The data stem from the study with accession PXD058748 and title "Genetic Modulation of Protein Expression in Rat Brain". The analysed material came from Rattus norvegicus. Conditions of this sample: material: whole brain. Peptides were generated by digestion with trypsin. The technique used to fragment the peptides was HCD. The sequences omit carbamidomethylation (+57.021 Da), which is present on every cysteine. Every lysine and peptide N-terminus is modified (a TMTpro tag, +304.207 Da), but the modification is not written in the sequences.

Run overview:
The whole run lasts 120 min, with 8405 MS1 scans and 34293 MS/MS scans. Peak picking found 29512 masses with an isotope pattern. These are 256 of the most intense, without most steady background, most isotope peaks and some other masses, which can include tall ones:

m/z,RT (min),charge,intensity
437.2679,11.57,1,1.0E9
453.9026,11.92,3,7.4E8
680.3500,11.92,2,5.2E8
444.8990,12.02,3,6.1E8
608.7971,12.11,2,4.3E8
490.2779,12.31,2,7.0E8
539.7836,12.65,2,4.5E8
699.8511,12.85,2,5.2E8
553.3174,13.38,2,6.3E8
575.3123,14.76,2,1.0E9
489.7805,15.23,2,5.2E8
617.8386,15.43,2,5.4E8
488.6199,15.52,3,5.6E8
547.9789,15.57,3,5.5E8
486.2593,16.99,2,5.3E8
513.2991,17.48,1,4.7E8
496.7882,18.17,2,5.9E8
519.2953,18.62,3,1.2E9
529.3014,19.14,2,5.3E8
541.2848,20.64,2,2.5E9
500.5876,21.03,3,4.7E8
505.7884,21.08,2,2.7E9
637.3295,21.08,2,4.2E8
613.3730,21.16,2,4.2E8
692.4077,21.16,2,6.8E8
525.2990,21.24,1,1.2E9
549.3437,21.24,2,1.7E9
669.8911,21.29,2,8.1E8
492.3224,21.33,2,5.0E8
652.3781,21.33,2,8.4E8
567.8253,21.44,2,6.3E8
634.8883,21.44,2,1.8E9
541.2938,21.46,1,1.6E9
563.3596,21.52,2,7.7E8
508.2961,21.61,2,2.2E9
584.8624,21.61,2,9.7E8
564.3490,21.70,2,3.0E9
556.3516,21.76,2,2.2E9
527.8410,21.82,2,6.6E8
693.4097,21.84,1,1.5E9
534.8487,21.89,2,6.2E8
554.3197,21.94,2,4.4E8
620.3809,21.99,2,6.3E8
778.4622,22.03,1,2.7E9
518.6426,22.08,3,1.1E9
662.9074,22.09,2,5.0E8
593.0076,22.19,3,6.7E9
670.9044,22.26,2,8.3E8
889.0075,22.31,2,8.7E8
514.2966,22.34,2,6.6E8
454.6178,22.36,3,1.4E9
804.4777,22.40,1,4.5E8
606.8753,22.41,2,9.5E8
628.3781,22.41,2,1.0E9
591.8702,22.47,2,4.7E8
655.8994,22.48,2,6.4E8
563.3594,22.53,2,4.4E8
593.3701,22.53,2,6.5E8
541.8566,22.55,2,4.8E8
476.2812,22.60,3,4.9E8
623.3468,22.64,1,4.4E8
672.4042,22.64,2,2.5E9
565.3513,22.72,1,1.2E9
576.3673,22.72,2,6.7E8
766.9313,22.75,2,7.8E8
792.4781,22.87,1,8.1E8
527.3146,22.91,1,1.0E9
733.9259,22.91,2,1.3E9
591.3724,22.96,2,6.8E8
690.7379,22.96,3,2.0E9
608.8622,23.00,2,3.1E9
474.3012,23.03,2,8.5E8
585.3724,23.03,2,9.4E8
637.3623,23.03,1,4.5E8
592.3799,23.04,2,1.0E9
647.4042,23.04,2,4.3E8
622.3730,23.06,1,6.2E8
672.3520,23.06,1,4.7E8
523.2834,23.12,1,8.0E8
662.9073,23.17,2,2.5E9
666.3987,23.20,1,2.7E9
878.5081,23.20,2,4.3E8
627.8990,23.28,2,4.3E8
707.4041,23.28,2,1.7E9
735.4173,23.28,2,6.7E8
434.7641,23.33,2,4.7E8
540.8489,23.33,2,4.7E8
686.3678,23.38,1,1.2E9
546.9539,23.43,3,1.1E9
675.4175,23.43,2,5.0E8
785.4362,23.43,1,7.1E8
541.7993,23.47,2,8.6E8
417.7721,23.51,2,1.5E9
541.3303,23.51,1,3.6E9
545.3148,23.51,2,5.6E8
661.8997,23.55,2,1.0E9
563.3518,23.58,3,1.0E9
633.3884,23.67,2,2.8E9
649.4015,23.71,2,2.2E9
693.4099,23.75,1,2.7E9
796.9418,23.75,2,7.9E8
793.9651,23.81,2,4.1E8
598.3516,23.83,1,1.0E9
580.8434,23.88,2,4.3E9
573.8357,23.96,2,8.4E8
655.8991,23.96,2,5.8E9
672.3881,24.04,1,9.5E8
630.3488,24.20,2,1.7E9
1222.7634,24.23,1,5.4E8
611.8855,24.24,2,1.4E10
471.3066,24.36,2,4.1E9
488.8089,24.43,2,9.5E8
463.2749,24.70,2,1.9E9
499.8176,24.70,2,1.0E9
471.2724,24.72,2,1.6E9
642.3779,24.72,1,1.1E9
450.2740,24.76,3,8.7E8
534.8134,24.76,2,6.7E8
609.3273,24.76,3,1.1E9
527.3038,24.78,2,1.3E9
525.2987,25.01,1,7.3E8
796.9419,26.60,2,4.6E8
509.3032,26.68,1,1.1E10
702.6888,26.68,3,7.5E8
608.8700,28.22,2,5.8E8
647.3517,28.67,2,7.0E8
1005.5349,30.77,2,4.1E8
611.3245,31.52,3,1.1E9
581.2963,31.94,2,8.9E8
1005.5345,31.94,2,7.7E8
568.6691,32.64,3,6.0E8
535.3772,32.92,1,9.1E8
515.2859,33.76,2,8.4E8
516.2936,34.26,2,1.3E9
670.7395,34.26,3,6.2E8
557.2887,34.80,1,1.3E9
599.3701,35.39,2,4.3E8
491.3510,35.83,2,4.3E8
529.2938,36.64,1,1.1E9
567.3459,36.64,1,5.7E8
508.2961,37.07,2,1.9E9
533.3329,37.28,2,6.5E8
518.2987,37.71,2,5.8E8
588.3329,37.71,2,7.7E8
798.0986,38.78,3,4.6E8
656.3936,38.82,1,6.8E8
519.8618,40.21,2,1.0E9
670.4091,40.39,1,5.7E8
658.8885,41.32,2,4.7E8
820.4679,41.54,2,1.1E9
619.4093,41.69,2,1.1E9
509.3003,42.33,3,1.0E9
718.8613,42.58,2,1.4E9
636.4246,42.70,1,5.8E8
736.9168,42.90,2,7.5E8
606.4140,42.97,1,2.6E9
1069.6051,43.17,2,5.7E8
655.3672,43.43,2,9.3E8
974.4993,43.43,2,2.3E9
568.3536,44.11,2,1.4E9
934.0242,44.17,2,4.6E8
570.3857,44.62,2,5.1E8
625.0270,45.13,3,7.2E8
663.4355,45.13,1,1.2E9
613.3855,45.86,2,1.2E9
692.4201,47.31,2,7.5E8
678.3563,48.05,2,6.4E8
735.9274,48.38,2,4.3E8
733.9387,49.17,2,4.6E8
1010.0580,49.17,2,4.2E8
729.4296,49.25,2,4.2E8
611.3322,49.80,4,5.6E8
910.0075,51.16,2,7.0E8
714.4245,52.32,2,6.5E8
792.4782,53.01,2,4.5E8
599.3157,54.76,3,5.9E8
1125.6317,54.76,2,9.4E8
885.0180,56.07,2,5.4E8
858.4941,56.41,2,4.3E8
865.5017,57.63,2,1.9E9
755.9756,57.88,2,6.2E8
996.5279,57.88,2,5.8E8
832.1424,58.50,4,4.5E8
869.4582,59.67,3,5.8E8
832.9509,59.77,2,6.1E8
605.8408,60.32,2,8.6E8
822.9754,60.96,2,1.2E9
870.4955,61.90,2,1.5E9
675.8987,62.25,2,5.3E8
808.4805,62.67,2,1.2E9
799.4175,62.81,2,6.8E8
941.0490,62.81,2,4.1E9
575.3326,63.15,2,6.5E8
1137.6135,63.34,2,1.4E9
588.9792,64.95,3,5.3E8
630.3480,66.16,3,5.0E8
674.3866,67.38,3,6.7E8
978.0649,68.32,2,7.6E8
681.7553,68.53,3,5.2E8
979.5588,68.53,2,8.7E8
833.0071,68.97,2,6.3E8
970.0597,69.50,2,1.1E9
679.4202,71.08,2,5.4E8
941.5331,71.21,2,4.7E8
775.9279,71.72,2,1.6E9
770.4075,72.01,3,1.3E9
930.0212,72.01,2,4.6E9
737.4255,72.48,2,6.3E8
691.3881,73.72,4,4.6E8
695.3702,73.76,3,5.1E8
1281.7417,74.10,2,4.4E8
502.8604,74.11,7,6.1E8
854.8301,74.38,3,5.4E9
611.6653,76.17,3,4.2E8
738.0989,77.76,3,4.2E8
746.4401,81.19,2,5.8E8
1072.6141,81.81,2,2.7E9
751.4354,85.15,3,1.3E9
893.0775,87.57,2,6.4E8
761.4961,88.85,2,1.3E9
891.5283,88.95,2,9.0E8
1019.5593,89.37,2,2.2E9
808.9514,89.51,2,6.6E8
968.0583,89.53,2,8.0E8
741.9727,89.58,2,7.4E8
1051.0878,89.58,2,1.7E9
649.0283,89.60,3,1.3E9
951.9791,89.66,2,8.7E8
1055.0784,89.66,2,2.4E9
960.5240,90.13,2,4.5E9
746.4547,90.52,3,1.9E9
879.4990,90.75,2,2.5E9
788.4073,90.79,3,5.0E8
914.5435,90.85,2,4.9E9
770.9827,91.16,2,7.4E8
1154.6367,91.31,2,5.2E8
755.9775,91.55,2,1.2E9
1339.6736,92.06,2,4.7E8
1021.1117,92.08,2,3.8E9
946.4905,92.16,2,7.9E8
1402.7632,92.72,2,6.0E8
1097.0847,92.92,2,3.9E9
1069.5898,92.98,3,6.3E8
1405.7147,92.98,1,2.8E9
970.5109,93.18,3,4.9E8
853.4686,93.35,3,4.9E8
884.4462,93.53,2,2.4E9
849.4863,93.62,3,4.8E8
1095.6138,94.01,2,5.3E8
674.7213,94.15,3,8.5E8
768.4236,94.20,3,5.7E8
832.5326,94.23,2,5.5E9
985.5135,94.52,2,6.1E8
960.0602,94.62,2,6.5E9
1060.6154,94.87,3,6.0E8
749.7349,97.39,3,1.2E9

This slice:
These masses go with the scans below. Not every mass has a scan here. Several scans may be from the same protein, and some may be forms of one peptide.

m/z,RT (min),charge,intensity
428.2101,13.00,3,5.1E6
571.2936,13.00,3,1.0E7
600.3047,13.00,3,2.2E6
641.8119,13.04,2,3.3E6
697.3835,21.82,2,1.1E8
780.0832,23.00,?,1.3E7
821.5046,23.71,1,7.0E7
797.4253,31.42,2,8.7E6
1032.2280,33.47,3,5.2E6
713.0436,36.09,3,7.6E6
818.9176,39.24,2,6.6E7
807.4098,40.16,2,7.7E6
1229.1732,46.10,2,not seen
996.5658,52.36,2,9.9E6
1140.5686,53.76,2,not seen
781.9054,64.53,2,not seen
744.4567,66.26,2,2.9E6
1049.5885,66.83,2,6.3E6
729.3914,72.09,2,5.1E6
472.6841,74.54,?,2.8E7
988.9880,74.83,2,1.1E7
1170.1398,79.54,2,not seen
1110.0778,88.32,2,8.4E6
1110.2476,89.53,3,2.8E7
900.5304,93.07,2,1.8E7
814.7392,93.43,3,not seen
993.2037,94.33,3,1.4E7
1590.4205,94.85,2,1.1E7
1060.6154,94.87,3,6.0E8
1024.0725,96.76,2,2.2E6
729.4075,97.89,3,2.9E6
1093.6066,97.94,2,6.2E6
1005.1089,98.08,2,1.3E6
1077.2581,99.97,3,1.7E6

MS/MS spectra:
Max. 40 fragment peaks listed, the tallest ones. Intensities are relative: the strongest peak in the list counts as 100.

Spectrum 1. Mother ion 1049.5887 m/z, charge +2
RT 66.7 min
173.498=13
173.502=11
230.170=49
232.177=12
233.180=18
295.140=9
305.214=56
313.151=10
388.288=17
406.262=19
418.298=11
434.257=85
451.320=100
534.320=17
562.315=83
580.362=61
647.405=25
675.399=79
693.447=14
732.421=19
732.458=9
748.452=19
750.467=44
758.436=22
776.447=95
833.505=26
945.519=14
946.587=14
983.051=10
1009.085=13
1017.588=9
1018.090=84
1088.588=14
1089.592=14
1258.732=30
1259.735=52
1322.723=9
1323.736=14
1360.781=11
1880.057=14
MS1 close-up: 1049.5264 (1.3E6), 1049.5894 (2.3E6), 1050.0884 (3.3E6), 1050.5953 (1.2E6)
Fragment ions:
295.140 → int. PSQ-H2O
305.214 → cleaved tag
313.151 → int. PSQ
406.262 → a1
434.257 → b1
451.320 → y1
534.320 → a2
562.315 → b2
580.362 → y2
647.405 → a3
675.399 → b3
693.447 → y3
732.458 → y4-H2O
748.452 → a4
750.467 → y4
758.436 → b4-H2O
776.447 → b4
833.505 → y5-CH4SO
946.587 → y6-CH4SO
1017.588 → prec-CH4SO²⁺
1088.588 → b7
1089.592 → b7 M+1
1258.732 → y9-CH4SO
1322.723 → y9
1323.736 → y9 M+1
Top hit: EQLTPSQLM(+15.99)GLEK
Estimated confidence: confident
Source protein: Transcription factor A, mitochondrial (Tfam, Q91ZW1)

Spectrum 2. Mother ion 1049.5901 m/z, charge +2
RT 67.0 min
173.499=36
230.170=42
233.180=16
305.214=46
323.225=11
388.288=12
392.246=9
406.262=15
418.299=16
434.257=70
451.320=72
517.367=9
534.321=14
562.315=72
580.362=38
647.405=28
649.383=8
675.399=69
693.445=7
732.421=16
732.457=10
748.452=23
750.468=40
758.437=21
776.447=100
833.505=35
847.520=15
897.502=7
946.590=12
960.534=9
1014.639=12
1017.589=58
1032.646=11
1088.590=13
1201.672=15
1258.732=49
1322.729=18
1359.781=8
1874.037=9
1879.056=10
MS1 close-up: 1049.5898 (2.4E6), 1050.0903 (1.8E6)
Same precursor as scan 1 and at about the same time. Recurring here: that scan's b3, b4, b7, y1, y2, y3, y4 and y9.
Fragment ions:
305.214 → cleaved tag
406.262 → a1
434.257 → b1
451.320 → y1
534.321 → a2
562.315 → b2
580.362 → y2
647.405 → a3
675.399 → b3
693.445 → y3
732.457 → y4-H2O
748.452 → a4
750.468 → y4
758.437 → b4-H2O
776.447 → b4
833.505 → y5-CH4SO
897.502 → y5
946.590 → y6-CH4SO
960.534 → b6
1017.589 → prec-CH4SO²⁺
1088.590 → b7
1201.672 → b8
1258.732 → y9-CH4SO
1322.729 → y9
1359.781 → y10-CH4SO
Top hit: EQLTPSQLM(+15.99)GLEK
Estimated confidence: confident
Source protein: Transcription factor A, mitochondrial (Tfam, Q91ZW1)

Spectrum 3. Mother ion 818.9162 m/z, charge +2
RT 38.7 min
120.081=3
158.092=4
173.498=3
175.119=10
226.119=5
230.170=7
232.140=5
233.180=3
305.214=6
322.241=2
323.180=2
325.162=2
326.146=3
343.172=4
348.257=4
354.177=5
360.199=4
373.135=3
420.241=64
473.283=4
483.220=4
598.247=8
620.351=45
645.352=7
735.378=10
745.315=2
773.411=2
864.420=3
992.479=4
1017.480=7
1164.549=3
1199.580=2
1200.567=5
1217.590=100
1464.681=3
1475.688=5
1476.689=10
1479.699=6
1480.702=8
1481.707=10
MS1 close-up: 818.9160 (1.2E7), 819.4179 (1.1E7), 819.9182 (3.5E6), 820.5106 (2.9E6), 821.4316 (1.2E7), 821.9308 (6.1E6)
Fragment ions:
120.081 → immonium F
158.092 → y1-NH3
175.119 → y1
226.119 → int. PQ
232.140 → y2
305.214 → cleaved tag
343.172 → y3-NH3
354.177 → int. PQQ
360.199 → y3
373.135 → int. QED
420.241 → b1
473.283 → y4
483.220 → int. PQQE
598.247 → int. PQQED
620.351 → y5
645.352 → b3
735.378 → y6
745.315 → int. PQQEDF
773.411 → b4
864.420 → y7
992.479 → y8
1017.480 → b6
1164.549 → b7
1199.580 → y10-H2O
1200.567 → y10-NH3
1217.590 → y10
Top hit: DPQQEDFLQGR
Estimated confidence: confident
Source protein: E3 ubiquitin-protein ligase UBR4 (Ubr4, Q2TL32)

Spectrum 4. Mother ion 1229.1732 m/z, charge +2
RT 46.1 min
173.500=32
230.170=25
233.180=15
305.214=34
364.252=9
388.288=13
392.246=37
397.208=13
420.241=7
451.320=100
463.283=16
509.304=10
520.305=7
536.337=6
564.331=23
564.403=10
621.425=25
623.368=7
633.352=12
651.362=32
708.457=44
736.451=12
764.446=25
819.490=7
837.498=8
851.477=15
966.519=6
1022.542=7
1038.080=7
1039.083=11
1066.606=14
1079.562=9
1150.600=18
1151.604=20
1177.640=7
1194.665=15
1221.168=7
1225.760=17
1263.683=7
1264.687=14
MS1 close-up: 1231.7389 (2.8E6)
Fragment ions:
305.214 → cleaved tag
364.252 → a1
392.246 → b1
451.320 → y1
463.283 → b2
536.337 → a3
564.331 → b3
564.403 → y2
621.425 → y3
623.368 → a4
633.352 → b4-H2O
651.362 → b4
708.457 → y4
736.451 → a5
764.446 → b5
819.490 → y5-H2O
837.498 → y5
851.477 → b6
1022.542 → b8
1066.606 → y7
1079.562 → b9
1150.600 → b10
1151.604 → b10 M+1
1177.640 → y8-NH3
1194.665 → y8
1263.683 → b11
Top hit: SATSLSNGGAIQTQESGIK
Estimated confidence: confident
Source protein: Voltage-dependent N-type calcium channel subunit alpha-1B (Cacna1b, Q02294)

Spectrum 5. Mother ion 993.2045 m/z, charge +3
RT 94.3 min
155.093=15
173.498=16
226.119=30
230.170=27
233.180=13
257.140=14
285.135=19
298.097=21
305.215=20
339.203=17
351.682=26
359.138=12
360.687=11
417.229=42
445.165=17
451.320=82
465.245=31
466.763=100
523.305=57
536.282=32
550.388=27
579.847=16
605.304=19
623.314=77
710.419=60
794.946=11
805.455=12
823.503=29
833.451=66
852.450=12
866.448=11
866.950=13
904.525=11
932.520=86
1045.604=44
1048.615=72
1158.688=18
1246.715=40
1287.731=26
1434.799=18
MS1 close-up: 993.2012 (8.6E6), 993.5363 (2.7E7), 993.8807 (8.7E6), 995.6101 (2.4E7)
Fragment ions:
226.119 → int. PQ
257.140 → int. FH-CO
285.135 → int. FH
298.097 → int. HC
305.215 → cleaved tag
339.203 → int. PQI
359.138 → int. CPT
445.165 → int. FHC
451.320 → y1
465.245 → b1
536.282 → b2
550.388 → y2
605.304 → b3-H2O
623.314 → b3
710.419 → y3
805.455 → a5
823.503 → y4
833.451 → b5
866.448 → b12²⁺
866.950 → b12²⁺ M+1
904.525 → a6
932.520 → b6
1045.604 → b7
1048.615 → y6
1158.688 → b8
1246.715 → y8
1287.731 → b9
1434.799 → b10
Top hit: CASPLVLLEFHCPTPQICVK
Estimated confidence: confident
Source protein: Choline transporter-like protein (Slc44a2, A0A8I6G961)

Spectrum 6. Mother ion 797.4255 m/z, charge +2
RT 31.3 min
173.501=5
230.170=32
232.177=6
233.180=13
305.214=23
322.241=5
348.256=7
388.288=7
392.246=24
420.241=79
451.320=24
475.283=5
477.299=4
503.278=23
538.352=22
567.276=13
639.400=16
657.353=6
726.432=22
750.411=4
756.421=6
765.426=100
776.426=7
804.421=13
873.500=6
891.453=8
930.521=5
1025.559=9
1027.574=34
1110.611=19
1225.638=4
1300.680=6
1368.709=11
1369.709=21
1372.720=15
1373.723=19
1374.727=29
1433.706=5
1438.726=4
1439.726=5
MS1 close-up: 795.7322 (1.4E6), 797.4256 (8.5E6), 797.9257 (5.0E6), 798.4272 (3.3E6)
Fragment ions:
305.214 → cleaved tag
392.246 → a1
420.241 → b1
451.320 → y1
503.278 → b2-CH4SO
538.352 → y2
567.276 → b2
639.400 → y3
657.353 → b4-CH4SO
726.432 → y4
765.426 → prec-CH4SO²⁺
804.421 → b5-CH4SO
873.500 → y5
891.453 → b6-CH4SO
930.521 → y6
1027.574 → y7
1110.611 → y8-CH4SO
Top hit: DM(+15.99)PGFSTSK
Estimated confidence: confident
Source protein: Isovaleryl-CoA dehydrogenase, mitochondrial (Ivd, P12007)

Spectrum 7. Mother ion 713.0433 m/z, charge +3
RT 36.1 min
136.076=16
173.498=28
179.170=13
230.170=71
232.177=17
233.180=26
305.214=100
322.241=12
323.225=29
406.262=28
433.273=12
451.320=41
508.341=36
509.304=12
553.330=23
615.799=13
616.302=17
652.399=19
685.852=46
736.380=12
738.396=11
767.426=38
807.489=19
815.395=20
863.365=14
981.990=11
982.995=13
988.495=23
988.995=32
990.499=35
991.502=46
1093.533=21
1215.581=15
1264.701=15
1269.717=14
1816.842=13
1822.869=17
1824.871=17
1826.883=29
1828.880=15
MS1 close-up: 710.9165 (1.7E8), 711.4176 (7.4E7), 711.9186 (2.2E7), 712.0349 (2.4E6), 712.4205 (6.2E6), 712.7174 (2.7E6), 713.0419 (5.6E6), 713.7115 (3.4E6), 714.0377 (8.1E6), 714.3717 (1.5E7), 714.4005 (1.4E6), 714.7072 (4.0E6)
Fragment ions:
136.076 → immonium Y
305.214 → cleaved tag
406.262 → b1
451.320 → y1
508.341 → y2
553.330 → b2
652.399 → b3
685.852 → y9²⁺
738.396 → y4
767.426 → b4
815.395 → b11²⁺
Top hit: TFVDQYGQRDDGK
Estimated confidence: confident
Source protein: Calbindin (Calb1, P07171)

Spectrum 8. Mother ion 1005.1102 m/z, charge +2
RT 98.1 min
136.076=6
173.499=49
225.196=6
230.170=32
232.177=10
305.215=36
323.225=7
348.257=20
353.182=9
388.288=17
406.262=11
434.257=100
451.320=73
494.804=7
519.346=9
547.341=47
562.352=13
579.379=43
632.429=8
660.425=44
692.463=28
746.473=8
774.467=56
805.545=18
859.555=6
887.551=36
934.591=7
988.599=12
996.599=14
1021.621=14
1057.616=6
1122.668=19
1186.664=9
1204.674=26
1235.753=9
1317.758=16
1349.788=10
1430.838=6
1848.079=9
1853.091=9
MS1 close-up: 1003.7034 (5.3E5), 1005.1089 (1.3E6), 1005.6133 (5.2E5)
Fragment ions:
305.215 → cleaved tag
406.262 → a1
434.257 → b1
451.320 → y1
519.346 → a2
547.341 → b2
562.352 → y2-NH3
579.379 → y2
632.429 → a3
660.425 → b3
692.463 → y3
746.473 → a4
774.467 → b4
805.545 → y4
859.555 → a5
887.551 → b5
934.591 → y5
988.599 → b6
996.599 → prec-NH3²⁺
1021.621 → y6
1057.616 → b7-H2O
1122.668 → y7
1186.664 → b8-H2O
1204.674 → b8
1235.753 → y8
1317.758 → b9
1349.788 → y9
1430.838 → b10
Top hit: EILNLTSELLQK
Estimated confidence: confident
Source protein: Actin-histidine N-methyltransferase (Setd3, G3V6U9)

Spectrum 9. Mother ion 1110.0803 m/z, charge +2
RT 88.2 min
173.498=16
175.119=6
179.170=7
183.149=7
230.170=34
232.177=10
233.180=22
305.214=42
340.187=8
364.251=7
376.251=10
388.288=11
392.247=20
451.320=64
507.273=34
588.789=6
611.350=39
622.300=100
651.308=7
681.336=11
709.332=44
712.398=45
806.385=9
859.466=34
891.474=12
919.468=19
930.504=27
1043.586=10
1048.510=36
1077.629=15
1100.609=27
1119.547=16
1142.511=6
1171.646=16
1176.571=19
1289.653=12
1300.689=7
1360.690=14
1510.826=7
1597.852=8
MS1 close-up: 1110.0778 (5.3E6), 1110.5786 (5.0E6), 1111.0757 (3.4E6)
Fragment ions:
305.214 → cleaved tag
340.187 → int. PLE
364.251 → a1
392.247 → b1
451.320 → y1
507.273 → b2
611.350 → y2
622.300 → b3
681.336 → a4
709.332 → b4
712.398 → y3
806.385 → b5
859.466 → y4
891.474 → a6
919.468 → b6
930.504 → y5
1043.586 → y6
1048.510 → b7
1100.609 → y7
1119.547 → b8
1171.646 → y8
1176.571 → b9
1289.653 → b10
1300.689 → y9
1360.690 → b11
1510.826 → y11
1597.852 → y12
Top hit: SDDSPLEAGLAFTCK
Estimated confidence: confident
Source protein: Sarcosine dehydrogenase, mitochondrial (Sardh, Q64380)

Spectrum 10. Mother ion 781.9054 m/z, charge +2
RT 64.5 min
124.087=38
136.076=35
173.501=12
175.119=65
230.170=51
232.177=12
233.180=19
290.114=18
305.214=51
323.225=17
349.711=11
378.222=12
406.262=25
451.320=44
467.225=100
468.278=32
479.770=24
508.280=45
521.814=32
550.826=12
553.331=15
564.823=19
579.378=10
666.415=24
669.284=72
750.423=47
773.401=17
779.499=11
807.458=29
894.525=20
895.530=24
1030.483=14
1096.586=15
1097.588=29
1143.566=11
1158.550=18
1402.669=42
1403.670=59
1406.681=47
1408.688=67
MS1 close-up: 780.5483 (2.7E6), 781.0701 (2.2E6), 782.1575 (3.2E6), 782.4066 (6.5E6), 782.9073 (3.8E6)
Fragment ions:
136.076 → immonium Y
175.119 → y1
305.214 → cleaved tag
406.262 → b1
467.225 → y3
553.331 → b2
666.415 → b3
669.284 → y5
779.499 → b4
894.525 → b5
1096.586 → b7
Top hit: TFLLDSDYER
Estimated confidence: confident
Source protein: SET binding factor 1 (Sbf1, M0RAP5)

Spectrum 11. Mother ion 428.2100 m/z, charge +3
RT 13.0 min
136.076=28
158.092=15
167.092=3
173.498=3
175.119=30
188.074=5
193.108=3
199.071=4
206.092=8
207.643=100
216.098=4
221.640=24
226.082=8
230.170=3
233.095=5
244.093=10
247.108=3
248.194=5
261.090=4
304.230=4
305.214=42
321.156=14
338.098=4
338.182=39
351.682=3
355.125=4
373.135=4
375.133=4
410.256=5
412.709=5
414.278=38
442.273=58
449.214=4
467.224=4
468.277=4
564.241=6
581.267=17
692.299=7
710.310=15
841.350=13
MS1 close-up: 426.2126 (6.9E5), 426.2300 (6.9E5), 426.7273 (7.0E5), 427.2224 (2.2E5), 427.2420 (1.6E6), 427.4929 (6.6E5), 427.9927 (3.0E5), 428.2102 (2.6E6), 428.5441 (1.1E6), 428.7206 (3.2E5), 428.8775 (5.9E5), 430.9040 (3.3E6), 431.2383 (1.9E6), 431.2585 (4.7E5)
Fragment ions:
136.076 → immonium Y
158.092 → y1-NH3
175.119 → y1
216.098 → int. EN-CO
221.640 → b1²⁺
226.082 → int. EN-H2O
233.095 → int. ME-CO
244.093 → int. EN
261.090 → int. ME
305.214 → cleaved tag
321.156 → y2-NH3
338.182 → y2
351.682 → b3²⁺
355.125 → int. ENE-H2O
373.135 → int. ENE
375.133 → int. MEN
414.278 → a1
442.273 → b1
449.214 → y3-H2O
467.224 → y3
564.241 → y4-NH3
581.267 → y4
692.299 → y5-H2O
710.310 → y5
841.350 → y6
Top hit: HMENEYR
Estimated confidence: confident
Source protein: Nitric oxide synthase 1 (Nos1, P29476)

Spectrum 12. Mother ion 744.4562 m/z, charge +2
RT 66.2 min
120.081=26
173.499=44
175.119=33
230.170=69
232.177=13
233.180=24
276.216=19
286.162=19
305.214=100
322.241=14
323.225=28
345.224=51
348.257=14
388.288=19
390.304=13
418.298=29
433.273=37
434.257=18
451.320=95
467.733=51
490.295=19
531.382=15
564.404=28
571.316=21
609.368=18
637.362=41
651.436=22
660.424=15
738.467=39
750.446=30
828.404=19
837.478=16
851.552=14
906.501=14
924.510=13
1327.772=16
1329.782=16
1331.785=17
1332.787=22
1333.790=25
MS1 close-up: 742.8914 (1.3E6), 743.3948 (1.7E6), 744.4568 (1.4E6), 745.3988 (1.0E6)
Fragment ions:
120.081 → immonium F
305.214 → cleaved tag
433.273 → b1
451.320 → y1
490.295 → b2
564.404 → y2
609.368 → a3
637.362 → b3
651.436 → y3
738.467 → y4
750.446 → b4
837.478 → b5
851.552 → y5
906.501 → b6-H2O
924.510 → b6
Top hit: QGFISSLK
Estimated confidence: confident
Source protein: SEC23-interacting protein (Sec23ip, A6IA18)

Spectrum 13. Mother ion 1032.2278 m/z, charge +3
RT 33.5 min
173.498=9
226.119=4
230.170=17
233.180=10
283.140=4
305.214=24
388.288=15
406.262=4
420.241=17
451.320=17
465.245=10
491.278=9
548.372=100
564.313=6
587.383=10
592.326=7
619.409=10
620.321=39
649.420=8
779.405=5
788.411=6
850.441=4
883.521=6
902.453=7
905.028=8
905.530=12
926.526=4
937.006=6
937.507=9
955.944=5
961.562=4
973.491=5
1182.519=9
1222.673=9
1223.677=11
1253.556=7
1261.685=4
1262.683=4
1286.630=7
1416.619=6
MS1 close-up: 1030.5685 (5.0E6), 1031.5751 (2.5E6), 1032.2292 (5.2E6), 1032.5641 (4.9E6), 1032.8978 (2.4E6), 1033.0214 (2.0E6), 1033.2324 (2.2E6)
Fragment ions:
226.119 → int. QP
283.140 → int. PAN
305.214 → cleaved tag
420.241 → b1
451.320 → y1
491.278 → b2
548.372 → y2
587.383 → int. PGK
592.326 → a3
619.409 → y3
620.321 → b3
788.411 → b5
902.453 → b6
905.028 → y12²⁺
905.530 → y12²⁺ M+1
926.526 → y6
937.006 → b13²⁺
937.507 → b13²⁺ M+1
973.491 → b7
1222.673 → y9
1223.677 → y9 M+1
1286.630 → b10
Top hit: DAEPANAQGQPGKPQASGYAPK
Estimated confidence: confident
Source protein: Adenomatous polyposis coli protein (Apc, P70478)

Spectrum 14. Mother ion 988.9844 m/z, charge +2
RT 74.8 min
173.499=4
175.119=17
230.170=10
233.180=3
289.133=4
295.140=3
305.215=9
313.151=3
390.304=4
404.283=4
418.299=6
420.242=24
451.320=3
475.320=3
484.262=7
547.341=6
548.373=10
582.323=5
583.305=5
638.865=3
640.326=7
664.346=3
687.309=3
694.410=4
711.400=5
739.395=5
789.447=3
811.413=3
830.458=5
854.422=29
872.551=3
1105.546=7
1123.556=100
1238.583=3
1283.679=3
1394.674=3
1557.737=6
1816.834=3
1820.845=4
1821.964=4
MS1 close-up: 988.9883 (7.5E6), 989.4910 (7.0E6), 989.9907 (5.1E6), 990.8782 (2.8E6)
Fragment ions:
175.119 → y1
289.133 → y2-NH3
295.140 → int. PSQ-H2O
305.215 → cleaved tag
313.151 → int. PSQ
420.242 → b1
583.305 → b2
640.326 → b3
664.346 → y6
711.400 → a4
739.395 → b4
811.413 → y7
854.422 → b5
1105.546 → y10-H2O
1123.556 → y10
1238.583 → y11
1394.674 → y13
1557.737 → y14
Top hit: DYGVDPSQFSGTLMR
Estimated confidence: confident
Source protein: Protein phosphatase (Pptc7, A6J1A7)

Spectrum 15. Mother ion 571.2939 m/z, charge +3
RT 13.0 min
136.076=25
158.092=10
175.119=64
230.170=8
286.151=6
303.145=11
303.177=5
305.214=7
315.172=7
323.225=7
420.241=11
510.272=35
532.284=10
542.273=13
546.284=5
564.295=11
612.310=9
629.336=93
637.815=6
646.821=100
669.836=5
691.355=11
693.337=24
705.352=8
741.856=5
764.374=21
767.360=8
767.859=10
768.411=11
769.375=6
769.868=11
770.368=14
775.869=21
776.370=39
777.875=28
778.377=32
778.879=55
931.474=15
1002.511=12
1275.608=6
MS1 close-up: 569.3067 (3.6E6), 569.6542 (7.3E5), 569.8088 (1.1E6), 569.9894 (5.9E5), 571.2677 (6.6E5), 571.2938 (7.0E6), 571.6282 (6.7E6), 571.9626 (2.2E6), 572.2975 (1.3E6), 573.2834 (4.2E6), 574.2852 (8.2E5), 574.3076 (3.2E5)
Fragment ions:
136.076 → immonium Y
158.092 → y1-NH3
175.119 → y1
286.151 → y2-NH3
303.177 → y2
305.214 → cleaved tag
315.172 → y6²⁺
420.241 → b1
510.272 → y9²⁺
532.284 → y5
542.273 → b7²⁺
546.284 → b3-H2O
564.295 → b3
612.310 → y6-NH3
629.336 → y6
637.815 → y12-H2O²⁺
646.821 → y12²⁺
669.836 → b10²⁺
693.337 → b4
705.352 → b11²⁺
764.374 → b5
768.411 → y7-NH3
769.375 → b12²⁺
931.474 → y8-NH3
1002.511 → y9-NH3
1275.608 → y12-NH3
Top hit: DGSEAYRPGTAQR
Estimated confidence: confident
Source protein: Serine/threonine-protein kinase MARK1 (Mark1, O08678)

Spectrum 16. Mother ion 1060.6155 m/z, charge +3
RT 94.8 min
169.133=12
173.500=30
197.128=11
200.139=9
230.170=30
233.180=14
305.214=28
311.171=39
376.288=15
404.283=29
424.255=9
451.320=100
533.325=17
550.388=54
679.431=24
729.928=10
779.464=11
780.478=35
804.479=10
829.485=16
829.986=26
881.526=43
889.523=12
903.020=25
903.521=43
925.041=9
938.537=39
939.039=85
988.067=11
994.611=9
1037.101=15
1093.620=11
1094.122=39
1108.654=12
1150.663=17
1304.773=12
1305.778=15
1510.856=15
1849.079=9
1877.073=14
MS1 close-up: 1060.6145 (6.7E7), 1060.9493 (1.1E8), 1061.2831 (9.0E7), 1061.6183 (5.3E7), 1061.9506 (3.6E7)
Fragment ions:
169.133 → int. PV-CO
197.128 → int. PV
305.214 → cleaved tag
311.171 → int. PVN
376.288 → a1
404.283 → b1
424.255 → int. PVNI
451.320 → y1
533.325 → b2
550.388 → y2
679.431 → y3
780.478 → y4
804.479 → b5
829.485 → b13²⁺
829.986 → b13²⁺ M+1
881.526 → y5
903.020 → b14²⁺
903.521 → b14²⁺ M+1
938.537 → b15²⁺
939.039 → b15²⁺ M+1
994.611 → y6
1093.620 → b18²⁺
1108.654 → y7
1304.773 → y9
1305.778 → y9 M+1
Top hit: VETGILRPGMVVTFAPVNITTEVK
Estimated confidence: confident
Source protein: Elongation factor 1-alpha 2 (Eef1a2, P62632)

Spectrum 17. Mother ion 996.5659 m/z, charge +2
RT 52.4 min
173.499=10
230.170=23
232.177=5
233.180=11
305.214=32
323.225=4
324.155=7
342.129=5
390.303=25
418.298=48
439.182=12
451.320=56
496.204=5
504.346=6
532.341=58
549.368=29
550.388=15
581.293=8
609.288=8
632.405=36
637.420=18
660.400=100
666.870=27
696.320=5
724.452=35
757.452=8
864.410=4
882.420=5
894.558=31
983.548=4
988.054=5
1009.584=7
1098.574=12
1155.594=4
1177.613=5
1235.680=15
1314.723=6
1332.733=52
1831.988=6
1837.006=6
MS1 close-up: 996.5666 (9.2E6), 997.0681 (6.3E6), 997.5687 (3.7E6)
Fragment ions:
305.214 → cleaved tag
324.155 → int. PPE
342.129 → int. PED
390.303 → a1
418.298 → b1
439.182 → int. PPED
451.320 → y1
496.204 → int. PPEDG
504.346 → a2
532.341 → b2
550.388 → y2
609.288 → int. PPEDGI
632.405 → a3
637.420 → y3
660.400 → b3
666.870 → y10²⁺
724.452 → y4
757.452 → b4
894.558 → y6
983.548 → b6
988.054 → prec-NH3²⁺
1009.584 → y7
1098.574 → b7
1155.594 → b8
1235.680 → y9
1314.723 → y10-H2O
1332.733 → y10
Top hit: LNQPPEDGISSVK
Estimated confidence: confident
Source protein: Aa2-050 (Q7TP72)

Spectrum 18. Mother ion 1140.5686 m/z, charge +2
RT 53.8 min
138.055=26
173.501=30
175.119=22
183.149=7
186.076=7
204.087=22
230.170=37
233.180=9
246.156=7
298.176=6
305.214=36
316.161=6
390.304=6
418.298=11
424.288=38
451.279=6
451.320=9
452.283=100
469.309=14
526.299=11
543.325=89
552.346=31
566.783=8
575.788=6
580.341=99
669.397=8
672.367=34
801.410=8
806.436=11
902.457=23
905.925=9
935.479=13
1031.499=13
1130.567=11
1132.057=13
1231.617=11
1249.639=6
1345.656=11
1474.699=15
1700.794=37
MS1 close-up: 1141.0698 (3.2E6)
Fragment ions:
175.119 → y1
246.156 → y2
298.176 → int. PLS
305.214 → cleaved tag
316.161 → y3-NH3
424.288 → a1
452.283 → b1
526.299 → y5-NH3
543.325 → y5
552.346 → a2
580.341 → b2
672.367 → y6
801.410 → y7
806.436 → b4
902.457 → y8
905.925 → y16-H2O²⁺
935.479 → b5
1031.499 → y9
1130.567 → y10
1132.057 → prec-NH3²⁺
1231.617 → y11
1249.639 → b8
1345.656 → y12
1474.699 → y13
1700.794 → y15
Top hit: FQPEENTVETEEPLSAR
Estimated confidence: confident
Source protein: GRAM domain containing 4 (Gramd4, A0ABK0L2H7)

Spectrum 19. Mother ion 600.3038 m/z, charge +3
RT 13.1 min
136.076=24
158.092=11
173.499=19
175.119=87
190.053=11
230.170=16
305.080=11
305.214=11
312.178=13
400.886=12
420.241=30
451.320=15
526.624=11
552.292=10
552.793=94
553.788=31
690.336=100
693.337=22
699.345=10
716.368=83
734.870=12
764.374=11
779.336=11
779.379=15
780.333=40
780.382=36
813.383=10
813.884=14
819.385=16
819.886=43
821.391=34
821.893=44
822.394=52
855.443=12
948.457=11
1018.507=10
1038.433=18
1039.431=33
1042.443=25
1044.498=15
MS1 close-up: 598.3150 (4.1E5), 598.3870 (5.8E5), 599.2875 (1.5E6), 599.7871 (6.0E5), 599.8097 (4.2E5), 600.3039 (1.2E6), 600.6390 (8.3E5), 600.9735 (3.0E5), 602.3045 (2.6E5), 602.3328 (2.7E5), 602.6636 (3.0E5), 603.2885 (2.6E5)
Fragment ions:
136.076 → immonium Y
158.092 → y1-NH3
175.119 → y1
305.214 → cleaved tag
420.241 → b1
553.788 → y10²⁺
690.336 → y13²⁺
693.337 → b4
699.345 → y7-NH3
716.368 → y7
764.374 → b5
855.443 → y8-NH3
1018.507 → y9-NH3
Top hit: DGSEAYRPGSTAQR
Estimated confidence: fairly confident
Source protein: a variant or close relative of Serine/threonine-protein kinase MARK1 (Mark1, O08678)

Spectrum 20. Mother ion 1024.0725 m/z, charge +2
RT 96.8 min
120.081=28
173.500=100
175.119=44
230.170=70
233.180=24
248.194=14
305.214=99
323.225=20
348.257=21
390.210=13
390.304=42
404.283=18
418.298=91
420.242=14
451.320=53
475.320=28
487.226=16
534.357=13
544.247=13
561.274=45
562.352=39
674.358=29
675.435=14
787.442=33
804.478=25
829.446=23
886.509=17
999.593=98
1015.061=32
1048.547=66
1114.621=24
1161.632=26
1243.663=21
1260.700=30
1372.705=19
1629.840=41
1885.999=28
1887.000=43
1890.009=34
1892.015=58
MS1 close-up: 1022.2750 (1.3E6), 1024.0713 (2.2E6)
Fragment ions:
175.119 → y1
305.214 → cleaved tag
390.210 → y4
390.304 → a1
418.298 → b1
475.320 → b2
487.226 → y5-NH3
534.357 → a3
544.247 → y6-NH3
561.274 → y6
562.352 → b3
674.358 → y7
675.435 → b4
787.442 → y8
804.478 → b5
886.509 → y9
999.593 → y10
1015.061 → prec-H2O²⁺
1048.547 → b7
1114.621 → y11
1161.632 → b8
1243.663 → y12
1260.700 → b9
1372.705 → y13
1629.840 → y16
Top hit: LGSLEEDLVLIGNTGGR
Estimated confidence: confident
Source protein: Teneurin transmembrane protein 1 (Tenm1, A0ABK0LR19)

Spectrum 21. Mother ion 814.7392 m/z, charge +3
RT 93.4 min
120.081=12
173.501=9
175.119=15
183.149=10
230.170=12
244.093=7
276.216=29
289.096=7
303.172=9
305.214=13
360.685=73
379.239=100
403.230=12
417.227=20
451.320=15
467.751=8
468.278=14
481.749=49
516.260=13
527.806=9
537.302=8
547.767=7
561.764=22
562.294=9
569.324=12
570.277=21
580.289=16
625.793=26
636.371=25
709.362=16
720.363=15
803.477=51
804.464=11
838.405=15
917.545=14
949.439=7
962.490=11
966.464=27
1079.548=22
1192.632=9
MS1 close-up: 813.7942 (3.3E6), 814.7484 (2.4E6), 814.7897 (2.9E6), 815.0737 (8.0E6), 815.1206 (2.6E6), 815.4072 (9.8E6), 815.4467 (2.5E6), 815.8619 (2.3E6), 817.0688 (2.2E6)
Fragment ions:
120.081 → immonium F
175.119 → y1
289.096 → int. CQ
305.214 → cleaved tag
360.685 → b3²⁺
417.227 → b4²⁺
468.278 → b1
481.749 → b5²⁺
561.764 → b6²⁺
562.294 → y5
625.793 → b7²⁺
709.362 → y6
720.363 → b3
838.405 → y7
949.439 → y8-NH3
962.490 → b5
966.464 → y8
1079.548 → y9
1192.632 → y10
Top hit: YHDLECQLIQEFTSAQR
Estimated confidence: confident
Source protein: Exocyst complex component 5 (Exoc5, P97878)

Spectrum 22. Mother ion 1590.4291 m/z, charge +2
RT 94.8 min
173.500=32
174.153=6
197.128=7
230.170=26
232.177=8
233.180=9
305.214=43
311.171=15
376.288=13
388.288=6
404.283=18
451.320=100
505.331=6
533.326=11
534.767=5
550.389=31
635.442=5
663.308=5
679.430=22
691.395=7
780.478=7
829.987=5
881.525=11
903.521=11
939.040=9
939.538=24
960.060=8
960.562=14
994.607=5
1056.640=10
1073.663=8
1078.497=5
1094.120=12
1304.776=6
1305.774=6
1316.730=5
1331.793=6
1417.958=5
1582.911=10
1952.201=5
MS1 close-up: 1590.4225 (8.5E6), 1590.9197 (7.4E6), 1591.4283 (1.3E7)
The same neutral mass as scan 16, in a different charge state and at about the same time. The peaks in common include that scan's b2, y1, y2, y3, y4, y5, y6 and y9.
Fragment ions:
197.128 → int. PV
305.214 → cleaved tag
311.171 → int. PVN
376.288 → a1
404.283 → b1
451.320 → y1
505.331 → a2
533.326 → b2
550.389 → y2
679.430 → y3
691.395 → b4
780.478 → y4
881.525 → y5
994.607 → y6
1056.640 → b7-NH3
1073.663 → b7
1304.776 → y9
1305.774 → y9 M+1
Top hit: VETGILRPGMVVTFAPVNITTEVK
Estimated confidence: fairly confident
Source protein: Elongation factor 1-alpha 2 (Eef1a2, P62632)

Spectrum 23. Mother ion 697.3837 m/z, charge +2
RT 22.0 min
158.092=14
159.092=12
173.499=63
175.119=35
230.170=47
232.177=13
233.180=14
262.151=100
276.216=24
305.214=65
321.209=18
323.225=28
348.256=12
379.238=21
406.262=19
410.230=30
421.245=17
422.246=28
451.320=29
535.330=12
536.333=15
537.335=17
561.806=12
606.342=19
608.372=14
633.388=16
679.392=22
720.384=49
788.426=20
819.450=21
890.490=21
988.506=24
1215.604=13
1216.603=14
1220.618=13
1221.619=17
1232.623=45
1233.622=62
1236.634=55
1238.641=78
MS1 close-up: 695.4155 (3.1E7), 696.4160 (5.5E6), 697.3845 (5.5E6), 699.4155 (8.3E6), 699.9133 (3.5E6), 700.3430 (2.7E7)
Fragment ions:
158.092 → y1-NH3
175.119 → y1
262.151 → y2
305.214 → cleaved tag
406.262 → b1
606.342 → b3
720.384 → b4
788.426 → y7
819.450 → b5
890.490 → b6
988.506 → y9
Top hit: TAENVAIESR
Estimated confidence: confident
Source protein: SH3 and multiple ankyrin repeat domains protein 2 (Shank2, Q9QX74)

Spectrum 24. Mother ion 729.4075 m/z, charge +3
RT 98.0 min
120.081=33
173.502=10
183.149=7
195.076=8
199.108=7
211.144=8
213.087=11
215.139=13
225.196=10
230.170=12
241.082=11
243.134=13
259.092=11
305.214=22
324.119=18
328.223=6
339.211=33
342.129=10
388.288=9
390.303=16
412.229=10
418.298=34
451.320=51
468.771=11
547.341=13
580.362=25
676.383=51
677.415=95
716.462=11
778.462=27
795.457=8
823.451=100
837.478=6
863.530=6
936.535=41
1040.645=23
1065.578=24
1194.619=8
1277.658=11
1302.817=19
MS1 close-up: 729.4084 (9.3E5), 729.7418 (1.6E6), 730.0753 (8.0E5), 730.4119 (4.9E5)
Fragment ions:
120.081 → immonium F
199.108 → int. TP
215.139 → int. TL
241.082 → int. EE-H2O
243.134 → int. LE
259.092 → int. EE
305.214 → cleaved tag
339.211 → y3²⁺
390.303 → a1
418.298 → b1
451.320 → y1
547.341 → b2
580.362 → y2
676.383 → b3
677.415 → y3
778.462 → y4
795.457 → a4
823.451 → b4
936.535 → b5
1065.578 → b6
1194.619 → b7
1277.658 → b8-H2O
Top hit: IEEFLEETLTPEK
Estimated confidence: confident
Source protein: Chloride intracellular channel protein 5 (Clic5, Q9EPT8)

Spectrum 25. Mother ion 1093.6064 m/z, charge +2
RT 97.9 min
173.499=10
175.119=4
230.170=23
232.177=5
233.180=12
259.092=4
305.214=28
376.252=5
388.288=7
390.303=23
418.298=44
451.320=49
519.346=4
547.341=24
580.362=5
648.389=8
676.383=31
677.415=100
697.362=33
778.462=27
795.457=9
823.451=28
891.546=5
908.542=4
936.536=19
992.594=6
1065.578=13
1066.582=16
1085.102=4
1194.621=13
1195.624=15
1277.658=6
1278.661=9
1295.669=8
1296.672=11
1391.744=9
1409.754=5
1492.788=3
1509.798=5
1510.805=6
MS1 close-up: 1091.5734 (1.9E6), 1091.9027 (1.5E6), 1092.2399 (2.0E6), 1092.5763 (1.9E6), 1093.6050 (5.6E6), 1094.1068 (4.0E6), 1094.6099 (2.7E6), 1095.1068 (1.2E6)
The same neutral mass as scan 24, at another charge and at about the same time. Recurring here: that scan's b4, b5, b6, b7, y1, y2, y3 and y4.
Fragment ions:
259.092 → int. EE
305.214 → cleaved tag
390.303 → a1
418.298 → b1
451.320 → y1
519.346 → a2
547.341 → b2
580.362 → y2
648.389 → a3
676.383 → b3
677.415 → y3
778.462 → y4
795.457 → a4
823.451 → b4
891.546 → y5
908.542 → a5
936.536 → b5
992.594 → y6
1065.578 → b6
1066.582 → b6 M+1
1085.102 → prec-NH3²⁺
1194.621 → b7
1195.624 → b7 M+1
1277.658 → b8-H2O
1278.661 → b8-H2O M+1
1295.669 → b8
1296.672 → b8 M+1
1509.798 → b10
1510.805 → b10 M+1
Top hit: IEEFLEETLTPEK
Estimated confidence: confident
Source protein: Chloride intracellular channel protein 5 (Clic5, Q9EPT8)

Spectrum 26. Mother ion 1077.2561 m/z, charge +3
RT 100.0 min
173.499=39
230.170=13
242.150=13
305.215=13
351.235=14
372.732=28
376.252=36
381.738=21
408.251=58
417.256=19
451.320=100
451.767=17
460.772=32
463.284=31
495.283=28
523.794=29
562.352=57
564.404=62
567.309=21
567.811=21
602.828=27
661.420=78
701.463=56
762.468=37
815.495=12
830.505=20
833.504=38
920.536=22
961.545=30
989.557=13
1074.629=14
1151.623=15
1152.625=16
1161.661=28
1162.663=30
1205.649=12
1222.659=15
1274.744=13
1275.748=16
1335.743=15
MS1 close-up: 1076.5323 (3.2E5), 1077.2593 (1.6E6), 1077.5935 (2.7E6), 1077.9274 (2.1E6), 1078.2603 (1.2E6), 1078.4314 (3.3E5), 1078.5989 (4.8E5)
Fragment ions:
242.150 → int. LQ
305.215 → cleaved tag
351.235 → y3²⁺
376.252 → b1
451.320 → y1
463.284 → b2
562.352 → b3
564.404 → y2
661.420 → b4
701.463 → y3
762.468 → b5
815.495 → b6-H2O
830.505 → y4
833.504 → b6
920.536 → b7
961.545 → y5
989.557 → b8-H2O
1074.629 → y6
1151.623 → b10
1152.625 → b10 M+1
1161.661 → y7
1162.663 → y7 M+1
1222.659 → b11
1274.744 → y8
1275.748 → y8 M+1
1335.743 → b12
Top hit: ASVVTASSGSALQYDTLISLMEHLK
Estimated confidence: confident
Source protein: E3 ubiquitin-protein ligase UBR4 (Ubr4, Q2TL32)

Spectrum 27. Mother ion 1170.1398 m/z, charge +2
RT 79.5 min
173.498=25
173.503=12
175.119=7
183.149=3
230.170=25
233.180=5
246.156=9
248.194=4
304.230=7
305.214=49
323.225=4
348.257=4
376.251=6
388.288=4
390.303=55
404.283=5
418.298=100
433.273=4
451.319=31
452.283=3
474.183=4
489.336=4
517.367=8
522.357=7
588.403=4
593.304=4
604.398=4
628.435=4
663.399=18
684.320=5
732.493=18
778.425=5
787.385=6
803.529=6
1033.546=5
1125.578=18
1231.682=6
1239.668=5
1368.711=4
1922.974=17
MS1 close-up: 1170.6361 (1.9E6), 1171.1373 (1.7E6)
Fragment ions:
175.119 → y1
246.156 → y2
305.214 → cleaved tag
390.303 → a1
418.298 → b1
452.283 → int. IPLQ
474.183 → int. SQEE
593.304 → y5
628.435 → b3
684.320 → int. PLSQEE
787.385 → y7
1125.578 → y10
Top hit: IPLSQEEIPLQGHAFEAR
Estimated confidence: fairly confident
Source protein: Methylcrotonoyl-CoA carboxylase subunit alpha, mitochondrial (Mccc1, Q5I0C3)

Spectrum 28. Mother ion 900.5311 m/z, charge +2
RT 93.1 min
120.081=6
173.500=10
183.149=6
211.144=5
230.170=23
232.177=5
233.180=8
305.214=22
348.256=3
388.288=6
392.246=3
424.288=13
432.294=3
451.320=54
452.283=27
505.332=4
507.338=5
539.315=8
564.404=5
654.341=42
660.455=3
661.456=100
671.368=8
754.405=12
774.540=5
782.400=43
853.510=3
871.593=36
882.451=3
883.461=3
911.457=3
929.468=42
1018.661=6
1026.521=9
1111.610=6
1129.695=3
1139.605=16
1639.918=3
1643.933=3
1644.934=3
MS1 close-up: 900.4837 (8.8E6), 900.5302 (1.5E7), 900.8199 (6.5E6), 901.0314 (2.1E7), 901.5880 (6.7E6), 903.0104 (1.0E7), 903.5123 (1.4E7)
Fragment ions:
120.081 → immonium F
183.149 → int. PL-CO
211.144 → int. PL
305.214 → cleaved tag
424.288 → a1
451.320 → y1
452.283 → b1
539.315 → b2
564.404 → y2
654.341 → b3
661.456 → y3
754.405 → a4
774.540 → y4
782.400 → b4
871.593 → y5
911.457 → b5-H2O
929.468 → b5
1018.661 → y6
1026.521 → b6
1111.610 → a7
1129.695 → y7-NH3
1139.605 → b7
Top hit: FSDQFPLPLK
Estimated confidence: confident
Source protein: Transportin-1 (Tnpo1, F1LQP9)

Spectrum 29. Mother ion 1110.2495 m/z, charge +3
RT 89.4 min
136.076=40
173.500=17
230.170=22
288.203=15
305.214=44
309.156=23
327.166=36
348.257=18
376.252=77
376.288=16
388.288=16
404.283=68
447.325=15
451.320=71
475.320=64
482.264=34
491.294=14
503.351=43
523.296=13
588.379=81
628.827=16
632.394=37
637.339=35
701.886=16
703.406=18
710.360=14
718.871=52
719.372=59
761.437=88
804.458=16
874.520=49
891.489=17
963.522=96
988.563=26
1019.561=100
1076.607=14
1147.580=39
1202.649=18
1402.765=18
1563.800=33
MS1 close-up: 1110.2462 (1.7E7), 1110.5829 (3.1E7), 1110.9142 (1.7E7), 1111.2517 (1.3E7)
Fragment ions:
136.076 → immonium Y
305.214 → cleaved tag
309.156 → int. PTQ-H2O
327.166 → int. PTQ
376.288 → a1
404.283 → b1
451.320 → y1
482.264 → y5²⁺
503.351 → b2
588.379 → y2
632.394 → b3
701.886 → y9²⁺
703.406 → y3
761.437 → b4
874.520 → b5
963.522 → y5
988.563 → b6
1076.607 → y6
1402.765 → y9
Top hit: VVEEINGNNYVYIDPTQLPYDHK
Estimated confidence: confident
Source protein: Mast/stem cell growth factor receptor (Kit, Q63116)

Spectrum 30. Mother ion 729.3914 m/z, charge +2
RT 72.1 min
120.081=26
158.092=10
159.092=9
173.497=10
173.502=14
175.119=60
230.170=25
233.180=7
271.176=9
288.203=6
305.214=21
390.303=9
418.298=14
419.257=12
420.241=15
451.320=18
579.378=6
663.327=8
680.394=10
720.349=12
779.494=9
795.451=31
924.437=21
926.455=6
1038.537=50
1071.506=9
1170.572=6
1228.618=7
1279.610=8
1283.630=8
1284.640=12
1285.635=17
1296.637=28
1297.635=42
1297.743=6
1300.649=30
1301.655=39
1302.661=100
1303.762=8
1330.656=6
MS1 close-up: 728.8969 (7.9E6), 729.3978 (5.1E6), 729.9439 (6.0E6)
Fragment ions:
120.081 → immonium F
158.092 → y1-NH3
175.119 → y1
271.176 → y2-NH3
288.203 → y2
305.214 → cleaved tag
420.241 → b1
663.327 → b3
720.349 → b4
795.451 → y7
924.437 → b6
1038.537 → y9
1071.506 → b7
1170.572 → b8
Top hit: DNEGFGFVLR
Estimated confidence: confident
Source protein: SH3 and multiple ankyrin repeat domains protein 2 (Shank2, Q9QX74)

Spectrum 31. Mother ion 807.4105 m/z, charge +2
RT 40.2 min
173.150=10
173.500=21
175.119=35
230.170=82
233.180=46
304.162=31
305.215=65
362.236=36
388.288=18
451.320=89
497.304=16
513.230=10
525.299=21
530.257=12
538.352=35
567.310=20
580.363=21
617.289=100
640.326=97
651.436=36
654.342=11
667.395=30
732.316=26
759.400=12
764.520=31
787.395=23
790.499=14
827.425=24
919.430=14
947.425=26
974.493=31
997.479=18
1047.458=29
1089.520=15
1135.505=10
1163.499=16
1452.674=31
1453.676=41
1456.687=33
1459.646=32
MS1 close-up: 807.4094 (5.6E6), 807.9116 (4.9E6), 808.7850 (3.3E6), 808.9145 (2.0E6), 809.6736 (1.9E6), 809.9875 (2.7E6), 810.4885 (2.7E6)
Fragment ions:
305.215 → cleaved tag
362.236 → b1
451.320 → y1
497.304 → a2
525.299 → b2
580.363 → y2
640.326 → b3
667.395 → y3
759.400 → a4
787.395 → b4
827.425 → y4
919.430 → a5
947.425 → b5
974.493 → y5
1089.520 → y6
1135.505 → a7
1163.499 → b7
Top hit: GYDFCSEK
Estimated confidence: confident
Source protein: Protein kinase C-binding protein NELL2 (Nell2, Q62918)

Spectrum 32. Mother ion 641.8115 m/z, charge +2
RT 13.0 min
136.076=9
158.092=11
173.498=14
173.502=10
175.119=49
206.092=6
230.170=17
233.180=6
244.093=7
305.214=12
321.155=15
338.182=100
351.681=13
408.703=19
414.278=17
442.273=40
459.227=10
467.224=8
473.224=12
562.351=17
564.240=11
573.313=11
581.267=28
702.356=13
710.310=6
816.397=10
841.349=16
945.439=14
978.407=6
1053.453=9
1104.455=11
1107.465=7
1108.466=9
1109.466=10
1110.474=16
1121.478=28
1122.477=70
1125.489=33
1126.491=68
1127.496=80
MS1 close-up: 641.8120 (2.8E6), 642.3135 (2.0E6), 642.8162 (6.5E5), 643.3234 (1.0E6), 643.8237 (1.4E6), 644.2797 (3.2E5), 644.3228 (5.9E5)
Same neutral mass as scan 11, at another charge and at about the same time. Recurring here: that scan's b1, y1, y2, y3, y4, y5 and y6.
Fragment ions:
136.076 → immonium Y
158.092 → y1-NH3
175.119 → y1
244.093 → int. EN
305.214 → cleaved tag
321.155 → y2-NH3
338.182 → y2
408.703 → b4²⁺
414.278 → a1
442.273 → b1
467.224 → y3
473.224 → b5²⁺
564.240 → y4-NH3
573.313 → b2
581.267 → y4
702.356 → b3
710.310 → y5
816.397 → b4
841.349 → y6
945.439 → b5
Top hit: HMENEYR
Estimated confidence: confident
Source protein: Nitric oxide synthase 1 (Nos1, P29476)

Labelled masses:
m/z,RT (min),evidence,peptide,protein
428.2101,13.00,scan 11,HMENEYR,Nos1
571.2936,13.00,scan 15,DGSEAYRPGTAQR,Mark1
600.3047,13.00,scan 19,DGSEAYRPGSTAQR,a variant or close relative of Mark1
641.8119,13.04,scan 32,HMENEYR,Nos1
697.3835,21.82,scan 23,TAENVAIESR,Shank2
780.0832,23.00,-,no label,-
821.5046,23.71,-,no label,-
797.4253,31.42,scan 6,DM(+15.99)PGFSTSK,Ivd
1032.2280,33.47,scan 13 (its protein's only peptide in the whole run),DAEPANAQGQPGKPQASGYAPK,Apc (rests on one peptide)
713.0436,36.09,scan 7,TFVDQYGQRDDGK,Calb1
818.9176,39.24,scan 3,DPQQEDFLQGR,Ubr4
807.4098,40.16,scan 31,GYDFCSEK,Nell2
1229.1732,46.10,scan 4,SATSLSNGGAIQTQESGIK,Cacna1b
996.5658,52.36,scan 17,LNQPPEDGISSVK,Aa2-050 (Q7TP72)
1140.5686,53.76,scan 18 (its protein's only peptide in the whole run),FQPEENTVETEEPLSAR,Gramd4 (rests on one peptide)
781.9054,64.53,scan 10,TFLLDSDYER,Sbf1
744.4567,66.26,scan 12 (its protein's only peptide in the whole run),QGFISSLK,Sec23ip (rests on one peptide)
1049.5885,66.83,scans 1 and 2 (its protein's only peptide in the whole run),EQLTPSQLM(+15.99)GLEK,Tfam (rests on one peptide)
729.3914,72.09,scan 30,DNEGFGFVLR,Shank2
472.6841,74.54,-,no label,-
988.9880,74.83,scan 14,DYGVDPSQFSGTLMR,Pptc7
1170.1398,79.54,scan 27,IPLSQEEIPLQGHAFEAR,Mccc1
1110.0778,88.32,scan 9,SDDSPLEAGLAFTCK,Sardh
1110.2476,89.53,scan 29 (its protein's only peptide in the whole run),VVEEINGNNYVYIDPTQLPYDHK,Kit (rests on one peptide)
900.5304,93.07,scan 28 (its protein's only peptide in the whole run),FSDQFPLPLK,Tnpo1 (rests on one peptide)
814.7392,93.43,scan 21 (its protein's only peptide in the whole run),YHDLECQLIQEFTSAQR,Exoc5 (rests on one peptide)
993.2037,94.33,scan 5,CASPLVLLEFHCPTPQICVK,Slc44a2
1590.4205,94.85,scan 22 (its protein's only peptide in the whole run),VETGILRPGMVVTFAPVNITTEVK,Eef1a2 (rests on one peptide)
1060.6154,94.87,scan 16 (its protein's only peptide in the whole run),VETGILRPGMVVTFAPVNITTEVK,Eef1a2 (rests on one peptide)
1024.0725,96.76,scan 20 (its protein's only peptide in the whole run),LGSLEEDLVLIGNTGGR,Tenm1 (rests on one peptide)
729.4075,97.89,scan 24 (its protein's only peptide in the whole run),IEEFLEETLTPEK,Clic5 (rests on one peptide)
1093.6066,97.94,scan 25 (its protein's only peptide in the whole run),IEEFLEETLTPEK,Clic5 (rests on one peptide)
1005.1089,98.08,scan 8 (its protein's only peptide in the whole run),EILNLTSELLQK,Setd3 (rests on one peptide)
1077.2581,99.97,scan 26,ASVVTASSGSALQYDTLISLMEHLK,Ubr4

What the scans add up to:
- Scans 3 and 26: 2 peptides of E3 ubiquitin-protein ligase UBR4 (Ubr4, Q2TL32). These scans cover residues 3265-3289 and 4367-4377 of its 5194 residues.
- Scans 15 and 19: 2 peptides of Serine/threonine-protein kinase MARK1 (Mark1, O08678) or of its close relatives.
- Scans 23 and 30: 2 peptides of SH3 and multiple ankyrin repeat domains protein 2 (Shank2, Q9QX74). These scans cover residues 255-264 and 410-419 of its 1474 residues.